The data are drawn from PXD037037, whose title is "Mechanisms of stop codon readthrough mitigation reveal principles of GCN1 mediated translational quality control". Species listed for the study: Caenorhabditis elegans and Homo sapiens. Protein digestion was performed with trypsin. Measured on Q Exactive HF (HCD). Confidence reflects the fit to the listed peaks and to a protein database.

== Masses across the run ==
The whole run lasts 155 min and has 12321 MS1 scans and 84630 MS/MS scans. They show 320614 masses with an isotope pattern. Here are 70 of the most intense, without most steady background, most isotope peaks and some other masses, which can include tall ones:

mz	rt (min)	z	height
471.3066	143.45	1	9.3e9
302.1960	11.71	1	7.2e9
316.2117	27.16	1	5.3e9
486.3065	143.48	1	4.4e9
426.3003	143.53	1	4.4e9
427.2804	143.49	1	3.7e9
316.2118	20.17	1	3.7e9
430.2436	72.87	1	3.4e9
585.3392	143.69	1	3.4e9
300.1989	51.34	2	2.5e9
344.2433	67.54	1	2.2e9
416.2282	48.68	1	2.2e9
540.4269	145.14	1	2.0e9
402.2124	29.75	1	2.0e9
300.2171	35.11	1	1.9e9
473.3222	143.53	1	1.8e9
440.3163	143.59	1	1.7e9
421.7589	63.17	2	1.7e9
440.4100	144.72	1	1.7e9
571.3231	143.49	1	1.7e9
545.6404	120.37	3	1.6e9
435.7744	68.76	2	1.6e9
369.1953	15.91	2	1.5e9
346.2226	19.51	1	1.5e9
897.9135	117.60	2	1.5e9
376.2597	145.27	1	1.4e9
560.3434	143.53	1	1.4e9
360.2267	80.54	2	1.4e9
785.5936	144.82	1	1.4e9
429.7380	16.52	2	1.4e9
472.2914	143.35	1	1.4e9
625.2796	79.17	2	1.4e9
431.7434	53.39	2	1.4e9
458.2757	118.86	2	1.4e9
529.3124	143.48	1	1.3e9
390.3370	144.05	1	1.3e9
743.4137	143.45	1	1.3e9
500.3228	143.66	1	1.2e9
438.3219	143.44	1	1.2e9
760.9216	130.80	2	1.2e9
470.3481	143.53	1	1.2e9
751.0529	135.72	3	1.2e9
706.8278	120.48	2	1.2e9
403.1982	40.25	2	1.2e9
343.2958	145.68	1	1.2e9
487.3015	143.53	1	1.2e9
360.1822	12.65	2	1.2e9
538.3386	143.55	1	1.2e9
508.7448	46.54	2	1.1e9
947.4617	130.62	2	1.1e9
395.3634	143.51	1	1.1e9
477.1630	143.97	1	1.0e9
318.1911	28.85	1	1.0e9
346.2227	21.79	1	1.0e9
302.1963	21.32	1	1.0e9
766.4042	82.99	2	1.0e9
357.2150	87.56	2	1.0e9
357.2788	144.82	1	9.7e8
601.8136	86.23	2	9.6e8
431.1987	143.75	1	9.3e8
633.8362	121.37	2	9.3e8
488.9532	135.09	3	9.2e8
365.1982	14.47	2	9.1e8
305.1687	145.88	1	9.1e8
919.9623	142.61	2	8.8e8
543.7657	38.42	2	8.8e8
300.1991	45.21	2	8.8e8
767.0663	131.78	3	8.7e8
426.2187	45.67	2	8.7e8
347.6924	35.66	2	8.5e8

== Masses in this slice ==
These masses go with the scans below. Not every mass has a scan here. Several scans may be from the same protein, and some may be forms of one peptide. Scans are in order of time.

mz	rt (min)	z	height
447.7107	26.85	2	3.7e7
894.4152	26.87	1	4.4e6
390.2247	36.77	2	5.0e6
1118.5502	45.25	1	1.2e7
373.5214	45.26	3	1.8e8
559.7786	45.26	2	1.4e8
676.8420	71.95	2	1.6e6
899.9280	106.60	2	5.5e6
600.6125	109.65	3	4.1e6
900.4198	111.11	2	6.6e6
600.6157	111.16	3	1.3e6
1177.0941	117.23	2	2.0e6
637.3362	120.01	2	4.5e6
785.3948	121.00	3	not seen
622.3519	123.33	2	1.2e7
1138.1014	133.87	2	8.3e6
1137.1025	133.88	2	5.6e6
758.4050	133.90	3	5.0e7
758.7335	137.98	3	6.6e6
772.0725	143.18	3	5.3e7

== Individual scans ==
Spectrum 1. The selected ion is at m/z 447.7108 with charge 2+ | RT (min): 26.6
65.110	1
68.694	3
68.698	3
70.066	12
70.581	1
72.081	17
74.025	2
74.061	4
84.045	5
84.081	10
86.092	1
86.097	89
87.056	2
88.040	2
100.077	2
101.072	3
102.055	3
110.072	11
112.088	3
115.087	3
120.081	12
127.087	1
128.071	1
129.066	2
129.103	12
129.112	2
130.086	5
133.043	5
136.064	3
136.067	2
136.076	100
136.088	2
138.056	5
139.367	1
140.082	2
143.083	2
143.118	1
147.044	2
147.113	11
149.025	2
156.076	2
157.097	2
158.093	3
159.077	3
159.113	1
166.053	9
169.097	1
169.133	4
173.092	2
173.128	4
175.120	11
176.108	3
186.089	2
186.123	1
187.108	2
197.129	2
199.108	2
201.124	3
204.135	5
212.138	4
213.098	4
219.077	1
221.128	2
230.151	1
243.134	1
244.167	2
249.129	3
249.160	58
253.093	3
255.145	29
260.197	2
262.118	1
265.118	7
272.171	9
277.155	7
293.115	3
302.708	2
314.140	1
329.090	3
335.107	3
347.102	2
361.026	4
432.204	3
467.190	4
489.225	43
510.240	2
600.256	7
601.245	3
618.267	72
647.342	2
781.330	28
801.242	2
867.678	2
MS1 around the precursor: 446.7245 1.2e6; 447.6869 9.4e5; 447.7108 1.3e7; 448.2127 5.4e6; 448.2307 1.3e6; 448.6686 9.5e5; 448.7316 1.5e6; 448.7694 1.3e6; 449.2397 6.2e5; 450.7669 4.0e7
Ranking:
1. LYEGC(+57.02)PR | very strong
Source protein: CUB_2 domain-containing protein (B0024.4, Q17420)
Ion assignments: 136.076 is Imm-Y, 86.097 is Imm-L/I, 618.267 is y(5), 249.160 is a(2), 489.225 is y(4), 255.145 is y(2)-NH3, 781.330 is y(6), 70.066 is Imm-P, 175.120 is y(1), 272.171 is y(2), 277.155 is b(2), 265.118 is int. YE-CO, 600.256 is y(5)-H2O, 84.045 is Imm-E-H2O, 133.043 is Imm-C(cam), 293.115 is int. YE, 102.055 is Imm-E, 329.090 is int. EGC(+57.02)-H2O, 158.093 is y(1)-NH3, 432.204 is y(3), 601.245 is y(5)-NH3, 112.088 is Imm-R-NH3, 129.112 is Imm-R, 347.102 is int. EGC(+57.02)

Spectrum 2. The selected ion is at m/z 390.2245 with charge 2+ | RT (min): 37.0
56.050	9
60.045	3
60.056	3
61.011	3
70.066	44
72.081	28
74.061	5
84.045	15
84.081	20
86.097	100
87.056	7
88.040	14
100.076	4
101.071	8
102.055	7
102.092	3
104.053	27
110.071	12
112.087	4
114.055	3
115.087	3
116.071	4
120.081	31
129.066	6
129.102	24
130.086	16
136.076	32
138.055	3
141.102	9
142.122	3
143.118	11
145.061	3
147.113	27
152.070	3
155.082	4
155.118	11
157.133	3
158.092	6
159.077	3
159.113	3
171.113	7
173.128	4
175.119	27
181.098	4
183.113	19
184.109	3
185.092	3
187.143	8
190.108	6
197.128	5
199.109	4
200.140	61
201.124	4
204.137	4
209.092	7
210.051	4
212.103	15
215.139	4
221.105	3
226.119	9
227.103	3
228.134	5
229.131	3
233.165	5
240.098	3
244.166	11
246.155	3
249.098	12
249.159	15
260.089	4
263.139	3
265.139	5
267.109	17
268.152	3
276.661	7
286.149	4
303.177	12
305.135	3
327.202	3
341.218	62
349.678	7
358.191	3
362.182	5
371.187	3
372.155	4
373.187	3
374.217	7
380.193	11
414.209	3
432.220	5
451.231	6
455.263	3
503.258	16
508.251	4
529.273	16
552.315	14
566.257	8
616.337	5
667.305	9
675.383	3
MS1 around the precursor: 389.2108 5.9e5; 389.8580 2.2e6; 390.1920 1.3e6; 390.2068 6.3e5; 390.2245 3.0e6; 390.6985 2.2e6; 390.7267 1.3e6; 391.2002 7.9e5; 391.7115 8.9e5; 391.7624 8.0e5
Ranking:
1. NLPNPPK | strong
Source protein: Sidoreflexin (sfxn-1.5, Q22161)
Ion assignments: 86.097 is Imm-L/I, 341.218 is y(3), 200.140 is a(2), 70.066 is Imm-P, 147.113 is y(1), 129.102 is y(1)-H2O, 84.081 is Imm-K-NH3, 130.086 is y(1)-NH3, 552.315 is y(5), 244.166 is y(2), 276.661 is y(5) 2+, 87.056 is a(1), 228.134 is b(2), 455.263 is y(4)

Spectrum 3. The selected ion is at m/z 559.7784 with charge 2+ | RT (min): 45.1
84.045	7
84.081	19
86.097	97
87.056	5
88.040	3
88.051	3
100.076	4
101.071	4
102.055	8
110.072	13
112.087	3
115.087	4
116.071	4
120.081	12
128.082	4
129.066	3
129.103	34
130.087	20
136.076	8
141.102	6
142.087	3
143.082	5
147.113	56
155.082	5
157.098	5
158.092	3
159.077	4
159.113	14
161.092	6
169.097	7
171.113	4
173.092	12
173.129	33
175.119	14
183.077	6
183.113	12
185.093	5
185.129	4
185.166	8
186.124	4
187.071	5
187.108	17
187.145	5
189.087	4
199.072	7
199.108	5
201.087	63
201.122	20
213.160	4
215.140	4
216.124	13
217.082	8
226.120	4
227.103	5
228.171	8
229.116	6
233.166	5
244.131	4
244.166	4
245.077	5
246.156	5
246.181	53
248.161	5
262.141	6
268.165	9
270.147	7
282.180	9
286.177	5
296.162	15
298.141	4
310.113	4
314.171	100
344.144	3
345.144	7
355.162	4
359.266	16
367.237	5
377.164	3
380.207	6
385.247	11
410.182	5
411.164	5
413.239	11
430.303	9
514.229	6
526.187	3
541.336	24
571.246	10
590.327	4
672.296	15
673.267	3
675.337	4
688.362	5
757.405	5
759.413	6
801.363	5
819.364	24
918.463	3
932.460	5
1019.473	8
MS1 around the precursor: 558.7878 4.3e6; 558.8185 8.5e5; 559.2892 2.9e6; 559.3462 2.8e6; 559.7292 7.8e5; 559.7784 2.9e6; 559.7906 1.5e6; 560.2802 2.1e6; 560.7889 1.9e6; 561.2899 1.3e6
Ranking:
1. VSIFTGHDDK | very strong
Source protein: CUB_2 domain-containing protein (B0024.4, Q17420)
Ion assignments: 86.097 is Imm-L/I, 147.113 is y(1), 129.103 is y(1)-H2O, 819.364 is y(7), 130.087 is y(1)-NH3, 84.081 is Imm-K-NH3, 187.108 is b(2), 672.296 is y(6), 159.113 is a(2), 110.072 is Imm-H, 120.081 is Imm-F, 571.246 is y(5), 282.180 is b(3)-H2O, 1019.473 is y(9), 169.097 is b(2)-H2O, 514.229 is y(4), 262.141 is y(2), 411.164 is int. TGHD, 801.363 is y(7)-H2O, 932.460 is y(8), 410.182 is y(7) 2+, 244.131 is y(2)-H2O, 310.113 is int. GHD, 377.164 is y(3), 88.040 is Imm-D

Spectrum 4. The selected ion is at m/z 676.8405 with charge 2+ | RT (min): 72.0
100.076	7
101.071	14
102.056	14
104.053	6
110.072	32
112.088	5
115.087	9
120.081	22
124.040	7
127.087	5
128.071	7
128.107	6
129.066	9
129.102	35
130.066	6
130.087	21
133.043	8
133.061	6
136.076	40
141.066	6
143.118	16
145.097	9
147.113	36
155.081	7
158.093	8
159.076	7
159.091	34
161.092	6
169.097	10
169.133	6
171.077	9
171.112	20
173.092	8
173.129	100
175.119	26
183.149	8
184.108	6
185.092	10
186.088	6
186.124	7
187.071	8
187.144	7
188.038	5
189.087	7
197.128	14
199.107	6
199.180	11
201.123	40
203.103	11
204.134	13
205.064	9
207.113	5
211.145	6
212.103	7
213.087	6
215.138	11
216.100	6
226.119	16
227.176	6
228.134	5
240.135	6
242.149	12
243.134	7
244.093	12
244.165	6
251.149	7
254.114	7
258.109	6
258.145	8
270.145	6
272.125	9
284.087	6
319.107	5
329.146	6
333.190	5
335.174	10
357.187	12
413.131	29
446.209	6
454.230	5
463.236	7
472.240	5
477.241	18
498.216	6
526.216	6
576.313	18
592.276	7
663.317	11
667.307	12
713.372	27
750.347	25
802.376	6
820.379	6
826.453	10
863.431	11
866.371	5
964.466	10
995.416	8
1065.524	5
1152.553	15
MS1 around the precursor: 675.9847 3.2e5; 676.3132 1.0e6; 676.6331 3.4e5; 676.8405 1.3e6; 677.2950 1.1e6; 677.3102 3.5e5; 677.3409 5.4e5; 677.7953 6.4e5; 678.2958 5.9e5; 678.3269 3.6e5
Ranking:
1. SISTTLSAEQMGK | very strong
Source protein: CUB_2 domain-containing protein (B0024.4, Q17420)
Ion assignments: 173.129 is a(2), 201.123 is b(2), 147.113 is y(1), 129.102 is y(1)-H2O, 750.347 is y(7), 130.087 is y(1)-NH3, 1152.553 is y(11), 102.056 is Imm-E, 101.071 is Imm-Q, 204.134 is y(2), 863.431 is y(8), 663.317 is y(6), 335.174 is y(3), 964.466 is y(9), 186.124 is y(2)-H2O, 592.276 is y(5), 463.236 is y(4), 270.145 is b(3)-H2O, 446.209 is y(4)-NH3, 329.146 is int. AEQ, 104.053 is Imm-M, 1065.524 is y(10), 472.240 is b(5)-H2O

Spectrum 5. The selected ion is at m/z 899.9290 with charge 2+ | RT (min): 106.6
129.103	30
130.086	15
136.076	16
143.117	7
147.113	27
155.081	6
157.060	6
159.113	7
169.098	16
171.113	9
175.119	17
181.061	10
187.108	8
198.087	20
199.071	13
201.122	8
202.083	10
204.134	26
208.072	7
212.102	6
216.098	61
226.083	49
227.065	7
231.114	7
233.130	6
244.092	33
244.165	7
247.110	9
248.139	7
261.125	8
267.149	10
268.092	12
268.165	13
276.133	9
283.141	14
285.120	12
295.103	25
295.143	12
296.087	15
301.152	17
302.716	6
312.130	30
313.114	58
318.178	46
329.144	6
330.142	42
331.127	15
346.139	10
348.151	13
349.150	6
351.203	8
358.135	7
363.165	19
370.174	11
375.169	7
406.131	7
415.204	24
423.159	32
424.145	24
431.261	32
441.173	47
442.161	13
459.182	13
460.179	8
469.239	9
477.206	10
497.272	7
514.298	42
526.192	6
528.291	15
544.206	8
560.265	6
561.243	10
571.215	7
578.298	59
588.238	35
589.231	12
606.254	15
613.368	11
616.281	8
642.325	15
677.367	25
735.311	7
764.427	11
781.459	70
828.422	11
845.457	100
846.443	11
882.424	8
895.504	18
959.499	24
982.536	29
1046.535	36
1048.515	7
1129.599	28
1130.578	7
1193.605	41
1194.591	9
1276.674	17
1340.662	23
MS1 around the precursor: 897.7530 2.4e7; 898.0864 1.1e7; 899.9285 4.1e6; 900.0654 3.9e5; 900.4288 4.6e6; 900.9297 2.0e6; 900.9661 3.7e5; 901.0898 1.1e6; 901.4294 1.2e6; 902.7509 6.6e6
Ranking:
1. ENSQFFSNPAVM(+15.99)INGK | very strong
Source protein: CUB_2 domain-containing protein (B0024.4, Q17420)
Ion assignments: 845.457 is y(8), 781.459 is y(8)-CH4SO, 216.098 is a(2), 578.298 is y(5), 313.114 is b(3)-H2O, 226.083 is b(2)-H2O, 441.173 is b(4)-H2O, 318.178 is y(3), 330.142 is int. NSQ, 514.298 is y(5)-CH4SO, 1193.605 is y(11), 1046.535 is y(10), 588.238 is b(5)-H2O, 244.092 is b(2), 431.261 is y(4), 312.130 is int. NSQ-H2O, 129.103 is y(1)-H2O, 982.536 is y(10)-CH4SO, 1129.599 is y(11)-CH4SO, 147.113 is y(1), 204.134 is y(2), 677.367 is y(6), 415.204 is int. PAVM(+15.99), 959.499 is y(9), 1340.662 is y(12), 363.165 is int. SQF, 895.504 is y(9)-CH4SO, 301.152 is y(3)-NH3, 1276.674 is y(12)-CH4SO, 169.098 is int. PA, 331.127 is b(3), 642.325 is int. PAVM(+15.99)IN, 606.254 is b(5), 130.086 is y(1)-NH3, 283.141 is int. NPA, 268.165 is int. PAV, 442.161 is b(4)-NH3, 459.182 is b(4), 589.231 is b(5)-NH3, 295.143 is int. FF, 828.422 is y(8)-NH3, 613.368 is y(6)-CH4SO, 370.174 is int. SNPA, 202.083 is int. NS, 267.149 is int. FF-CO, 276.133 is int. QF, 247.110 is int. VM(+15.99), 171.113 is int. AV, 261.125 is int. M(+15.99)I, 187.108 is y(2)-NH3, 227.065 is b(2)-NH3, 143.117 is int. AV-CO, 735.311 is b(6)-H2O, 375.169 is int. M(+15.99)IN, 248.139 is int. QF-CO, 233.130 is int. M(+15.99)I-CO, 212.102 is int. NP, 349.150 is int. FSN

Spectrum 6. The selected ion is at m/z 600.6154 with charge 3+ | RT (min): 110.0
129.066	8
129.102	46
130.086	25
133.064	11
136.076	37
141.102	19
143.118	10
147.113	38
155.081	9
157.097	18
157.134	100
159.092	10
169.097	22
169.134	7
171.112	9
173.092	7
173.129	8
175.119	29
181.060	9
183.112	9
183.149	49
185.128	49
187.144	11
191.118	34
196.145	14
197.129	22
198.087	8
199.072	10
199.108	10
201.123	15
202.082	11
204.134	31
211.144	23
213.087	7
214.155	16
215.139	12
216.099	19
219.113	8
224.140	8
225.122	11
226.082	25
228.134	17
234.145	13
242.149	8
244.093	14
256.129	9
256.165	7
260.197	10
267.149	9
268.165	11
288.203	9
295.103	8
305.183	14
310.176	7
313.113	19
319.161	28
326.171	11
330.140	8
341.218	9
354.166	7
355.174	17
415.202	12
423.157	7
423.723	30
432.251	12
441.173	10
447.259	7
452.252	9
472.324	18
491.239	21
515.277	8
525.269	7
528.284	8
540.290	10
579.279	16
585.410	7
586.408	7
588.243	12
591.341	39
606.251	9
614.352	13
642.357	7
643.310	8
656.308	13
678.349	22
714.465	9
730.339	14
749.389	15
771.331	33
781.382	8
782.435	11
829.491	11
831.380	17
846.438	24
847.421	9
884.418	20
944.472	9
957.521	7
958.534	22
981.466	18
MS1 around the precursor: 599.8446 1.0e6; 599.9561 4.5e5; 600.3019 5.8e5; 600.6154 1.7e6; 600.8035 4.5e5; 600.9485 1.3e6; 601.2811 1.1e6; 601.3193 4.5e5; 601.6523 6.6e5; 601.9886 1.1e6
Relative to scan 5, the neutral mass is about 0.98 Da heavier. Recurring here: that scan's b(2), b(5), y(1) and y(2). Shifted by that mass: scan 5's y(3) to 319.161, y(5) to 579.279, y(6) to 678.349, y(8) to 846.438.
Ranking:
1. ENSQFFSNPAVM(+15.99)IN(+0.98)GK | very strong
Source protein: CUB_2 domain-containing protein (B0024.4, Q17420)
Ion assignments: 129.102 is y(1)-H2O, 147.113 is y(1), 204.134 is y(2), 423.723 is y(8) 2+, 319.161 is y(3), 226.082 is b(2)-H2O, 130.086 is y(1)-NH3, 846.438 is y(8), 678.349 is y(6), 313.113 is b(3)-H2O, 216.099 is a(2), 579.279 is y(5), 749.389 is y(7), 244.093 is b(2), 614.352 is y(6)-CH4SO, 588.243 is b(5)-H2O, 415.202 is int. PAVM(+15.99), 782.435 is y(8)-CH4SO, 268.165 is int. PAV, 441.173 is b(4)-H2O, 606.251 is b(5), 330.140 is int. NSQ, 528.284 is int. PAVM(+15.99)I, 643.310 is int. PAVM(+15.99)IN(+0.98)

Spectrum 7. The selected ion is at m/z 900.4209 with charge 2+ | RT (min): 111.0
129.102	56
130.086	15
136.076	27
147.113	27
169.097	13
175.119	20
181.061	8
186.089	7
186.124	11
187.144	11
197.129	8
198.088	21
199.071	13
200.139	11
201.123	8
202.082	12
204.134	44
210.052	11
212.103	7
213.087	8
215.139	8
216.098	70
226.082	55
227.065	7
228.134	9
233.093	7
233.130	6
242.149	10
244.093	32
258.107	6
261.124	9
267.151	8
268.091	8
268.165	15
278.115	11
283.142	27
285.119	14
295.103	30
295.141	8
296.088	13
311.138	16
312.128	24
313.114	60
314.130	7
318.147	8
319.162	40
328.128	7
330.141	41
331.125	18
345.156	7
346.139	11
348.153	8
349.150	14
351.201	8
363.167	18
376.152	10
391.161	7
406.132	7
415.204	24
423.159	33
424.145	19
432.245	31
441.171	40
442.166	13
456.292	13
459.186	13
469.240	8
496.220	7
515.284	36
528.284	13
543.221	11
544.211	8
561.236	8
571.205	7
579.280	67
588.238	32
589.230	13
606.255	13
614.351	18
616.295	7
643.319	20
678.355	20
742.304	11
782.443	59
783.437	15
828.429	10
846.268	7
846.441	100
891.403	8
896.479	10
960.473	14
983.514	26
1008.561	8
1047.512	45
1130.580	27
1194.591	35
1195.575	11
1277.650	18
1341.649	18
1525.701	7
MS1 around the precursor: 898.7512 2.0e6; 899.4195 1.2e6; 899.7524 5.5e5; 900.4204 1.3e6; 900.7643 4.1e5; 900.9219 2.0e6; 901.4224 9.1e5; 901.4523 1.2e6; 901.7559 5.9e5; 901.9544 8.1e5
Same neutral mass as scan 6, in a different charge state. Shared peaks include scan 6's b(2), b(5), y(1), y(2), y(3), y(5), y(6) and y(8).
Ranking:
1. ENSQFFSNPAVM(+15.99)IN(+0.98)GK | very strong
Source protein: CUB_2 domain-containing protein (B0024.4, Q17420)
Ion assignments: 846.441 is y(8), 216.098 is a(2), 579.280 is y(5), 313.114 is b(3)-H2O, 782.443 is y(8)-CH4SO, 129.102 is y(1)-H2O, 226.082 is b(2)-H2O, 1047.512 is y(10), 204.134 is y(2), 330.141 is int. NSQ, 319.162 is y(3), 441.171 is b(4)-H2O, 515.284 is y(5)-CH4SO, 1194.591 is y(11), 588.238 is b(5)-H2O, 244.093 is b(2), 432.245 is y(4), 283.142 is int. NPA, 147.113 is y(1), 1130.580 is y(11)-CH4SO, 983.514 is y(10)-CH4SO, 312.128 is int. NSQ-H2O, 415.204 is y(8)-NH3 2+, 678.355 is y(6), 1341.649 is y(12), 331.125 is b(3), 614.351 is y(6)-CH4SO, 1277.650 is y(12)-CH4SO, 363.167 is int. SQF, 130.086 is y(1)-NH3, 268.165 is int. PAV, 349.150 is int. FSN, 960.473 is y(9), 528.284 is int. PAVM(+15.99)I, 459.186 is b(4), 169.097 is int. PA, 589.230 is b(5)-NH3, 606.255 is b(5), 202.082 is int. NS, 186.124 is y(2)-H2O, 376.152 is int. M(+15.99)IN(+0.98), 896.479 is y(9)-CH4SO, 318.147 is int. AVM(+15.99), 891.403 is precursor-H2O 2+, 212.103 is int. NP, 496.220 is int. FFSN, 345.156 is int. SQF-H2O, 227.065 is b(2)-NH3

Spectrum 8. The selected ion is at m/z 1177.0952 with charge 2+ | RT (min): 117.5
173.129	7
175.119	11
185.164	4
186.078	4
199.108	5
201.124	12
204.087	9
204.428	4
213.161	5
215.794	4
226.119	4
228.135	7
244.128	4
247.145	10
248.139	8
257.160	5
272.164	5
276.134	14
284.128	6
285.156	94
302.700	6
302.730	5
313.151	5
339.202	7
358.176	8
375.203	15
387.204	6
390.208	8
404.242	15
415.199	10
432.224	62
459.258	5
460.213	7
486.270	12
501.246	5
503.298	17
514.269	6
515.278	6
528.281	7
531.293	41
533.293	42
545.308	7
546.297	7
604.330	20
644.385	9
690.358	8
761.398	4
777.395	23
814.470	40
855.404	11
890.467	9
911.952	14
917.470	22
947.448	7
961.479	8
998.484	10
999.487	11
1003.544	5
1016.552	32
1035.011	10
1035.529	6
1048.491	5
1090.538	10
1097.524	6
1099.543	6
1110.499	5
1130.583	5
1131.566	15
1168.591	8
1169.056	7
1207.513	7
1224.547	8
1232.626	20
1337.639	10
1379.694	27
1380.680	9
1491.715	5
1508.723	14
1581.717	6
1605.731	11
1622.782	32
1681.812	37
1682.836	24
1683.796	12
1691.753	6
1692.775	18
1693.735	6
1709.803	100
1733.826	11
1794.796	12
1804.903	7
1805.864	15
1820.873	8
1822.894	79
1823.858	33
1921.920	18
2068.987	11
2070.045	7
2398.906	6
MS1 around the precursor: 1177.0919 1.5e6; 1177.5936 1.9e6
Ranking:
1. GVQFVISNEFTDVNNRPTTSK | very strong
Source protein: CUB_2 domain-containing protein (B0024.4, Q17420)
Ion assignments: 1709.803 is y(15), 285.156 is b(3), 1822.894 is y(16), 432.224 is b(4), 533.293 is y(5), 531.293 is b(5), 1622.782 is y(14), 1016.552 is y(9), 1379.694 is y(12), 917.470 is y(8), 1232.626 is y(11), 1692.775 is y(15)-NH3, 503.298 is a(5), 375.203 is int. VQF, 1131.566 is y(10), 1805.864 is y(16)-NH3, 1508.723 is y(13), 276.134 is int. QF, 911.952 is y(16) 2+, 201.124 is int. IS, 855.404 is y(15) 2+, 1605.731 is y(14)-NH3, 415.199 is b(4)-NH3, 247.145 is int. FV, 1090.538 is y(19)-NH3 2+, 1337.639 is b(12), 1035.011 is y(18) 2+, 644.385 is b(6), 690.358 is y(12) 2+, 1168.591 is precursor-NH3 2+, 961.479 is y(17) 2+, 248.139 is int. QF-CO, 1820.873 is b(16), 1804.903 is y(16)-H2O, 228.135 is int. VQ, 173.129 is int. IS-CO, 515.278 is y(5)-H2O, 514.269 is b(5)-NH3, 213.161 is int. VI, 1491.715 is y(13)-NH3, 257.160 is a(3), 199.108 is int. PT, 185.164 is int. VI-CO

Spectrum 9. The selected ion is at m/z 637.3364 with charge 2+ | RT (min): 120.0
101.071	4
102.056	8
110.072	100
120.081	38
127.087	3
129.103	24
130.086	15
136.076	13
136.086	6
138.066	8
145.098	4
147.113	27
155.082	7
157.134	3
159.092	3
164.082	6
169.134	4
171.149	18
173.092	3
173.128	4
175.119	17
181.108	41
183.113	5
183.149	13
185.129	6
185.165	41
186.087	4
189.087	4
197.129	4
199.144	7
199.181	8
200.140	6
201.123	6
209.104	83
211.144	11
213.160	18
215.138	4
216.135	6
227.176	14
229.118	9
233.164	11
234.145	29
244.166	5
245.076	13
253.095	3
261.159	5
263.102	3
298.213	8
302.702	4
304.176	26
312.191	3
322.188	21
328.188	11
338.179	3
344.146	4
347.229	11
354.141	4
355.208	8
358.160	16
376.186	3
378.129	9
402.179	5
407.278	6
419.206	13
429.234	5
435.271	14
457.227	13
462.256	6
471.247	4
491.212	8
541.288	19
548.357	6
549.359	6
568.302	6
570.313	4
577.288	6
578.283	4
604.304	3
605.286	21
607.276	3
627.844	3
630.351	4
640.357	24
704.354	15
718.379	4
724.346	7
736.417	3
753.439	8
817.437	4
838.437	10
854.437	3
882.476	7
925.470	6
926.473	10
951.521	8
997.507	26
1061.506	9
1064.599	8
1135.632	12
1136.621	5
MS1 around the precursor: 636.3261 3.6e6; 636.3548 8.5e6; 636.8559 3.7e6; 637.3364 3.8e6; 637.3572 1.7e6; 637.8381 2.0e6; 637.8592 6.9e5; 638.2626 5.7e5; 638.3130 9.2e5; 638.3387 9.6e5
Ranking:
1. VLDEIVWPM(+15.99)R | very strong
Source protein: Nuclear hormone receptor family member nhr-49 (nhr-49, O45666)
Ion assignments: 185.165 is a(2), 997.507 is y(8)-CH4SO, 640.357 is y(5)-CH4SO, 605.286 is y(4), 541.288 is y(4)-CH4SO, 213.160 is b(2), 175.119 is y(1), 704.354 is y(5), 419.206 is y(3), 457.227 is b(4), 328.188 is b(3), 1061.506 is y(8), 355.208 is y(3)-CH4SO, 102.056 is Imm-E, 753.439 is y(6)-CH4SO, 882.476 is y(7)-CH4SO, 429.234 is a(4), 402.179 is y(3)-NH3, 817.437 is y(6), 570.313 is b(5), 159.092 is Imm-W
Further peaks fit a co-eluting peptide: HALIIFDDLSK, charge 2, m/z 636.35; its peaks: 147.113 is y(1), 209.104 is b(2), 234.145 is y(2), 322.188 is b(3), 347.229 is y(3), 435.271 is b(4), 462.256 is y(4), 548.357 is b(5), 724.346 is y(6), 925.470 is b(8)

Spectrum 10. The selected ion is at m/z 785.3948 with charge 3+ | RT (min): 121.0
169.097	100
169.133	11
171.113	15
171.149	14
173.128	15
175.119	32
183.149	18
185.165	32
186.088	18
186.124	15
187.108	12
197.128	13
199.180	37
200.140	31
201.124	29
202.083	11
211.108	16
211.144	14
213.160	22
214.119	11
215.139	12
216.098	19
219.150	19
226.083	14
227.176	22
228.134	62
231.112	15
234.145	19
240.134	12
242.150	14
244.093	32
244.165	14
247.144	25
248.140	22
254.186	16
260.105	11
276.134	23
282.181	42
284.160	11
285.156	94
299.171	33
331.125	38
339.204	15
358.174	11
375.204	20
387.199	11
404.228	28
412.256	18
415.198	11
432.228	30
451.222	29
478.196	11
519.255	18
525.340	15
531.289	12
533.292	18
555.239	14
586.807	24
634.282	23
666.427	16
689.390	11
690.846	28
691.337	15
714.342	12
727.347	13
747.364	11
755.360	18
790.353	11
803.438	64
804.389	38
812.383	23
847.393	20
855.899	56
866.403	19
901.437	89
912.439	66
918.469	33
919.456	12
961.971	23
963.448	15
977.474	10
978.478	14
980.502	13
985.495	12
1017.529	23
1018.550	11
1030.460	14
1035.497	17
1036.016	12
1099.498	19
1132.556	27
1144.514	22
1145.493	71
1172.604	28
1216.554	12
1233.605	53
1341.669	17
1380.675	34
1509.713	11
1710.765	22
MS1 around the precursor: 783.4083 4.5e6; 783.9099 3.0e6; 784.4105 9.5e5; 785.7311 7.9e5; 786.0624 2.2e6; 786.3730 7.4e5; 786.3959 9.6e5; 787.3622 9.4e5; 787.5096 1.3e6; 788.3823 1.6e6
Compared with scan 8, the neutral mass is about 0.99 Da heavier. The peaks in common include that scan's b(3), b(4), b(5) and y(5). Moved by the same mass: scan 8's y(8) to 918.469, y(9) to 1017.529, y(10) to 1132.556, y(11) to 1233.605, y(12) to 1380.675.
Ranking:
1. GVQFVISNEFTDVN(+0.98)NRPTTSK | strong
Source protein: CUB_2 domain-containing protein (B0024.4, Q17420)
Ion assignments: 285.156 is b(3), 901.437 is y(8)-NH3, 912.439 is y(16) 2+, 803.438 is y(7), 855.899 is y(15) 2+, 1233.605 is y(11), 331.125 is int. SNE, 1380.675 is y(12), 918.469 is y(8), 432.228 is b(4), 451.222 is y(8)-NH3 2+, 690.846 is y(12) 2+, 404.228 is a(4), 1132.556 is y(10), 1017.529 is y(9), 961.971 is y(17) 2+, 812.383 is y(14) 2+, 1710.765 is y(15), 375.204 is int. VQF, 847.393 is y(15)-NH3 2+, 234.145 is y(2), 533.292 is y(5), 755.360 is y(13) 2+, 1035.497 is y(18) 2+, 531.289 is b(5), 478.196 is int. SNEF, 415.198 is b(4)-NH3, 689.390 is y(6), 1509.713 is y(13)

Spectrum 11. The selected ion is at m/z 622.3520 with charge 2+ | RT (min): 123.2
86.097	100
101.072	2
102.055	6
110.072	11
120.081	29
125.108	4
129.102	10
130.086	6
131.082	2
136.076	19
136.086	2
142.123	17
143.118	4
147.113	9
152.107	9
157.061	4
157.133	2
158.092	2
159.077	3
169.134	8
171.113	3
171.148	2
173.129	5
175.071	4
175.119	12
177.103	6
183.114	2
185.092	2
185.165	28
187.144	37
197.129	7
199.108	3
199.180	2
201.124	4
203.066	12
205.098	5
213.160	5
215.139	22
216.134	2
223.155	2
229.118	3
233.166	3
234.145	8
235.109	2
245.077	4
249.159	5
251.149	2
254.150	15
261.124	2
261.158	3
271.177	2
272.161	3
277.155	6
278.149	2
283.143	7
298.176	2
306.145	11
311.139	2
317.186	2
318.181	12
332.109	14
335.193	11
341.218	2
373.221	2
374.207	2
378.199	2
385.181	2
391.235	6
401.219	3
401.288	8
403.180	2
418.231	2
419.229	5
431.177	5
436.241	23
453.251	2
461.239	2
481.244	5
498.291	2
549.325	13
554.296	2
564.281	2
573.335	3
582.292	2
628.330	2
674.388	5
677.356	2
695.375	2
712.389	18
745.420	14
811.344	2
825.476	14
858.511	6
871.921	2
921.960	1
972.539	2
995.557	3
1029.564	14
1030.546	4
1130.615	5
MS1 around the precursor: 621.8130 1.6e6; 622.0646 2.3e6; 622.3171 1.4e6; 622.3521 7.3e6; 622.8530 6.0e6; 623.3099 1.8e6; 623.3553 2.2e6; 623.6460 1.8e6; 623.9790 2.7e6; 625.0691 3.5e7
Ranking:
1. LTGFLYITTSK | very strong
Source protein: CUB_2 domain-containing protein (B0024.4, Q17420)
Ion assignments: 86.097 is Imm-L/I, 187.144 is a(2), 120.081 is Imm-F, 436.241 is y(4), 215.139 is b(2), 136.076 is Imm-Y, 712.389 is y(6), 254.150 is b(3)-H2O, 1029.564 is y(9), 825.476 is y(7), 549.325 is y(5), 318.181 is int. GFL, 335.193 is y(3), 306.145 is int. TGF, 129.102 is y(1)-H2O, 147.113 is y(1), 234.145 is y(2), 197.129 is b(2)-H2O, 391.235 is a(4), 277.155 is int. LY, 130.086 is y(1)-NH3, 177.103 is int. GF-CO, 481.244 is int. GFLY, 249.159 is int. LY-CO, 205.098 is int. GF, 419.229 is b(4), 1130.615 is y(10), 272.161 is b(3), 159.077 is int. TG, 401.219 is b(4)-H2O, 233.166 is int. FL-CO, 261.158 is int. FL, 972.539 is y(8), 216.134 is y(2)-H2O, 317.186 is y(3)-H2O, 695.375 is b(6), 131.082 is int. TG-CO, 418.231 is y(4)-H2O

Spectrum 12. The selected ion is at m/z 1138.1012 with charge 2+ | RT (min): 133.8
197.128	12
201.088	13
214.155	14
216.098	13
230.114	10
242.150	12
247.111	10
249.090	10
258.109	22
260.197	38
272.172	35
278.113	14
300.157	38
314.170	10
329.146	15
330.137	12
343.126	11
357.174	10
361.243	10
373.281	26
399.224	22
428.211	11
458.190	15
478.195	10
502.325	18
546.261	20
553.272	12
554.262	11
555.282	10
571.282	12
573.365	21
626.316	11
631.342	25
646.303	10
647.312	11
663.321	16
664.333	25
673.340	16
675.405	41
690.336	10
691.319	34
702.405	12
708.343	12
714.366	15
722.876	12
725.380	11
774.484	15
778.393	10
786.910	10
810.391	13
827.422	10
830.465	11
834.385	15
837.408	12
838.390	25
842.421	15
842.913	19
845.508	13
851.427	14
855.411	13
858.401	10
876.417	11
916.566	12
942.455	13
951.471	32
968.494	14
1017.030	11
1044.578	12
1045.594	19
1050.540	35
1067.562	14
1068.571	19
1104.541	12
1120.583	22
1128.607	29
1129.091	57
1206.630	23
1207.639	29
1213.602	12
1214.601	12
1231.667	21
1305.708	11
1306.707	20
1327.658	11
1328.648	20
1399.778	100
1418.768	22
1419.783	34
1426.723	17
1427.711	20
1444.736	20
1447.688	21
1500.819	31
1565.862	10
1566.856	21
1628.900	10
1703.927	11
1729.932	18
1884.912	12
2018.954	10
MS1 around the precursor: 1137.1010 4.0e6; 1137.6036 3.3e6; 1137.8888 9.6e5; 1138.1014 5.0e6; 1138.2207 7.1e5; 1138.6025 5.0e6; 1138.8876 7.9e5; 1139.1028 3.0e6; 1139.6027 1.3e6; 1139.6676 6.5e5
Ranking:
1. QLTNNHFLVYN(+0.98)VQEAELIK isolated at M+1 | weak
2. QLTNNHFLVYNVQEAELIK isolated at M+2 | very weak
Source protein: CUB_2 domain-containing protein (B0024.4, Q17420)
Ion assignments (first sequence): 1129.091 is precursor-NH3 2+, 260.197 is y(2), 1050.540 is b(9)-NH3, 691.319 is b(6)-NH3, 1419.783 is y(12), 951.471 is b(16) 2+, 1207.639 is y(10), 1128.607 is precursor-H2O 2+, 373.281 is y(3), 664.333 is b(11)-H2O 2+, 838.390 is b(7)-NH3, 258.109 is int. QE, 573.365 is y(5), 1566.856 is y(13), 1427.711 is b(12)-NH3, 1306.707 is y(11), 1328.648 is b(11)-NH3, 1444.736 is b(12), 1068.571 is b(9) M+1, 842.913 is b(14)-NH3 2+, 502.325 is y(4), 1426.723 is b(12)-H2O, 673.340 is b(11) 2+, 329.146 is int. QEA, 714.366 is b(12)-NH3 2+, 842.421 is b(14)-H2O 2+, 458.190 is int. QEAE, 1067.562 is b(9), 851.427 is b(14) 2+, 214.155 is a(2), 968.494 is b(8), 216.098 is int. TN, 942.455 is b(16)-H2O 2+, 201.088 is int. EA, 855.411 is b(7), 242.150 is b(2), 708.343 is b(6), 837.408 is b(7)-H2O, 722.876 is b(12) 2+, 1214.601 is b(10)-NH3 M+1, 553.272 is b(5)-H2O, 1884.912 is b(16)-NH3, 1213.602 is b(10)-NH3, 1044.578 is y(9), 702.405 is y(6), 571.282 is b(5), 554.262 is b(5)-NH3, 830.465 is y(7), 1327.658 is b(11)-H2O, 1017.030 is y(17) 2+, 1703.927 is y(14), 690.336 is b(6)-H2O, 827.422 is a(7), 786.910 is b(13) 2+, 778.393 is b(13)-NH3 2+, 230.114 is int. QE-CO

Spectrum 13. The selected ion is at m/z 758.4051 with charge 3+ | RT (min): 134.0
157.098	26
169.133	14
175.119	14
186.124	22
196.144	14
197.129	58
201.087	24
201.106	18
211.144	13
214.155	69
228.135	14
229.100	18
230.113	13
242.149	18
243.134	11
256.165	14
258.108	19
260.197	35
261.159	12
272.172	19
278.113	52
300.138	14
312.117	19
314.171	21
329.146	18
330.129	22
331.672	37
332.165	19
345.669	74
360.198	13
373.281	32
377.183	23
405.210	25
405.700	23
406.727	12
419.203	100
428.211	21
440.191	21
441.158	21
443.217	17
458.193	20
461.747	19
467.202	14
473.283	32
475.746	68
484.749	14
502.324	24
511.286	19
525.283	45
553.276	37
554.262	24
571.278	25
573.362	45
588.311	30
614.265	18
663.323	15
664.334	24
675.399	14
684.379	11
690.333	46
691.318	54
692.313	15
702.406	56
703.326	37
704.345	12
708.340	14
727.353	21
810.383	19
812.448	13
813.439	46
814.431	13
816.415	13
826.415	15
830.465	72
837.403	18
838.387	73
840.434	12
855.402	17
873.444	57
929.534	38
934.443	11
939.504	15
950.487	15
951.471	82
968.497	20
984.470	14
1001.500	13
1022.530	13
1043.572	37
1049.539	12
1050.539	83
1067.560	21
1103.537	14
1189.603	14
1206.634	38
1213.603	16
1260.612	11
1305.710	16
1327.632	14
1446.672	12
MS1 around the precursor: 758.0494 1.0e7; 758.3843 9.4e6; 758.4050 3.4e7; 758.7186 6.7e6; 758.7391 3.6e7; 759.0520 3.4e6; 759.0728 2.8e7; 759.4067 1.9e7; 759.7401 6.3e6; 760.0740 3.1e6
Ranking:
1. QLTNNHFLVYNVQEAELIK | very strong
Source protein: CUB_2 domain-containing protein (B0024.4, Q17420)
Ion assignments: 419.203 is b(7)-H2O 2+, 1050.539 is b(9)-NH3, 951.471 is b(8)-NH3, 345.669 is b(6)-H2O 2+, 838.387 is b(7)-NH3, 830.465 is y(7), 214.155 is a(2), 475.746 is b(8)-H2O 2+, 702.406 is y(6), 691.318 is b(6)-NH3, 278.113 is int. YN, 690.333 is b(6)-H2O, 813.439 is y(7)-NH3, 573.362 is y(5), 525.283 is b(9)-H2O 2+, 1206.634 is y(10), 929.534 is y(8), 553.276 is b(5)-H2O, 1043.572 is y(9), 260.197 is y(2), 373.281 is y(3), 571.278 is b(5), 502.324 is y(4), 554.262 is b(5)-NH3, 664.334 is b(11)-NH3 2+, 201.087 is int. EA, 377.183 is int. VYN, 330.129 is int. EAE, 428.211 is b(7) 2+, 1067.560 is b(9), 314.171 is int. AEL, 968.497 is b(8), 258.108 is int. QE, 312.117 is int. EAE-H2O, 329.146 is int. QEA, 242.149 is b(2), 837.403 is b(7)-H2O, 443.217 is int. EAEL, 855.402 is b(7), 1305.710 is y(11), 1213.603 is b(10)-NH3, 950.487 is b(8)-H2O, 708.340 is b(6), 228.135 is int. VQ, 484.749 is b(8) 2+, 467.202 is int. TNNH, 1327.632 is b(11)-NH3, 1189.603 is y(10)-NH3, 812.448 is y(7)-H2O, 230.113 is int. QE-CO, 261.159 is int. FL, 1049.539 is b(9)-H2O, 406.727 is y(7)-H2O 2+, 243.134 is int. EL

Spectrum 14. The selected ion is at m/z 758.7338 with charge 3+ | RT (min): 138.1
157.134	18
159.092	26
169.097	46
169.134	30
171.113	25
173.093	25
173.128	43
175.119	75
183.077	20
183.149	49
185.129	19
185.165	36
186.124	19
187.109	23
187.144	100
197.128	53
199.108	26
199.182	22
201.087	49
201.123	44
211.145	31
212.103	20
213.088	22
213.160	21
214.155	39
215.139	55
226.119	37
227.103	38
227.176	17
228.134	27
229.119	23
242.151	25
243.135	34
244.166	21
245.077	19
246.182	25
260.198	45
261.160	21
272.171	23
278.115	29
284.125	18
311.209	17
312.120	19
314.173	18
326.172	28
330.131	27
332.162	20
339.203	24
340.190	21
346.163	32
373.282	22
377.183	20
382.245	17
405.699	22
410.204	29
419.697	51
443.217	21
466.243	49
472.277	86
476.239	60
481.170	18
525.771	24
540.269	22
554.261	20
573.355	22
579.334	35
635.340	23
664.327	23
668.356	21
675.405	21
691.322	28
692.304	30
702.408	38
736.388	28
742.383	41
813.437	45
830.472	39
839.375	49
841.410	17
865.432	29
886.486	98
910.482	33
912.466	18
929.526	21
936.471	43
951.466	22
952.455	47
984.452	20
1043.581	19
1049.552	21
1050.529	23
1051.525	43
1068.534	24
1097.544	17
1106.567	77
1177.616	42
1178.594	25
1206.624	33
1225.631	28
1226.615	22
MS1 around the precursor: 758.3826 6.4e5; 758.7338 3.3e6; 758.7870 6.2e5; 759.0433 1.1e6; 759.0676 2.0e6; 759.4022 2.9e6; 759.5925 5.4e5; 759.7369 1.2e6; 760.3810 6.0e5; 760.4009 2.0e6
Against scan 13, this peptide measures about 0.99 Da heavier. The peaks in common include that scan's y(2), y(3), y(5), y(6), y(7), y(8), y(9) and y(10). Moved by the same mass: that scan's b(9) to 1068.534.
Ranking:
1. QLTN(+0.98)NHFLVYNVQEAELIK | weak
2. QLTNN(+0.98)HFLVYNVQEAELIK | weak
Source protein: CUB_2 domain-containing protein (B0024.4, Q17420)
Ion assignments (first sequence): 187.144 is y(3) 2+, 476.239 is b(8)-H2O 2+, 419.697 is b(7)-H2O 2+, 839.375 is b(7)-NH3, 952.455 is b(8)-NH3, 813.437 is y(7)-NH3, 260.198 is y(2), 1051.525 is b(9)-NH3, 214.155 is a(2), 830.472 is y(7), 702.408 is y(6), 1206.624 is y(10), 346.163 is b(6)-H2O 2+, 692.304 is b(6)-NH3, 691.322 is b(6)-H2O, 326.172 is b(3)-NH3, 330.131 is int. EAE, 242.151 is b(2), 1068.534 is b(9), 525.771 is b(9)-H2O 2+, 664.327 is b(11)-H2O 2+, 1050.529 is b(9)-H2O, 573.355 is y(5), 951.466 is b(16) 2+, 373.282 is y(3), 443.217 is int. EAEL, 929.526 is y(8), 377.183 is int. VYN, 554.261 is b(5)-H2O, 312.120 is int. EAE-H2O, 1043.581 is y(9), 314.173 is int. AEL

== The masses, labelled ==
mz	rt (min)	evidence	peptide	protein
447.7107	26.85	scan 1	LYEGC(+57.02)PR	CUB_2 domain-containing protein (Q17420)
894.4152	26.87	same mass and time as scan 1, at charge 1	LYEGC(+57.02)PR	CUB_2 domain-containing protein (Q17420)
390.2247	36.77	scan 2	NLPNPPK	sfxn-1.5
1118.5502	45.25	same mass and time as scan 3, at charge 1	VSIFTGHDDK	CUB_2 domain-containing protein (Q17420)
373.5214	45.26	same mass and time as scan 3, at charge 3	VSIFTGHDDK	CUB_2 domain-containing protein (Q17420)
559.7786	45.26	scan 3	VSIFTGHDDK	CUB_2 domain-containing protein (Q17420)
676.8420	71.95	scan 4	SISTTLSAEQMGK	CUB_2 domain-containing protein (Q17420)
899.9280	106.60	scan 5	ENSQFFSNPAVM(+15.99)INGK	CUB_2 domain-containing protein (Q17420)
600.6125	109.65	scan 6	ENSQFFSNPAVM(+15.99)IN(+0.98)GK	CUB_2 domain-containing protein (Q17420)
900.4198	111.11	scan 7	ENSQFFSNPAVM(+15.99)IN(+0.98)GK	CUB_2 domain-containing protein (Q17420)
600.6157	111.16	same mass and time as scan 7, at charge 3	ENSQFFSNPAVM(+15.99)IN(+0.98)GK	CUB_2 domain-containing protein (Q17420)
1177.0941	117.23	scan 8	GVQFVISNEFTDVNNRPTTSK	CUB_2 domain-containing protein (Q17420)
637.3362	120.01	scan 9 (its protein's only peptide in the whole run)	VLDEIVWPM(+15.99)R	nhr-49 (rests on one peptide)
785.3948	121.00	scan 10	GVQFVISNEFTDVN(+0.98)NRPTTSK	CUB_2 domain-containing protein (Q17420)
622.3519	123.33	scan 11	LTGFLYITTSK	CUB_2 domain-containing protein (Q17420)
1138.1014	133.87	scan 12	QLTNNHFLVYN(+0.98)VQEAELIK isolated at M+1 (uncertain)	CUB_2 domain-containing protein (Q17420)
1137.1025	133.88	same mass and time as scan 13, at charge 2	QLTNNHFLVYNVQEAELIK	CUB_2 domain-containing protein (Q17420)
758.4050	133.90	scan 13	QLTNNHFLVYNVQEAELIK	CUB_2 domain-containing protein (Q17420)
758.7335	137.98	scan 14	QLTN(+0.98)NHFLVYNVQEAELIK (site uncertain)	CUB_2 domain-containing protein (Q17420)
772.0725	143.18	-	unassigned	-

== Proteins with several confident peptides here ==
- Scans 1, 3, 4, 5, 6, 7, 8, 10, 11, 12, 13 and 14: 7 peptides of CUB_2 domain-containing protein (B0024.4, Q17420). These scans cover residues 94-136, 177-183, 189-204, 228-248 and 265-274 of its 390 residues.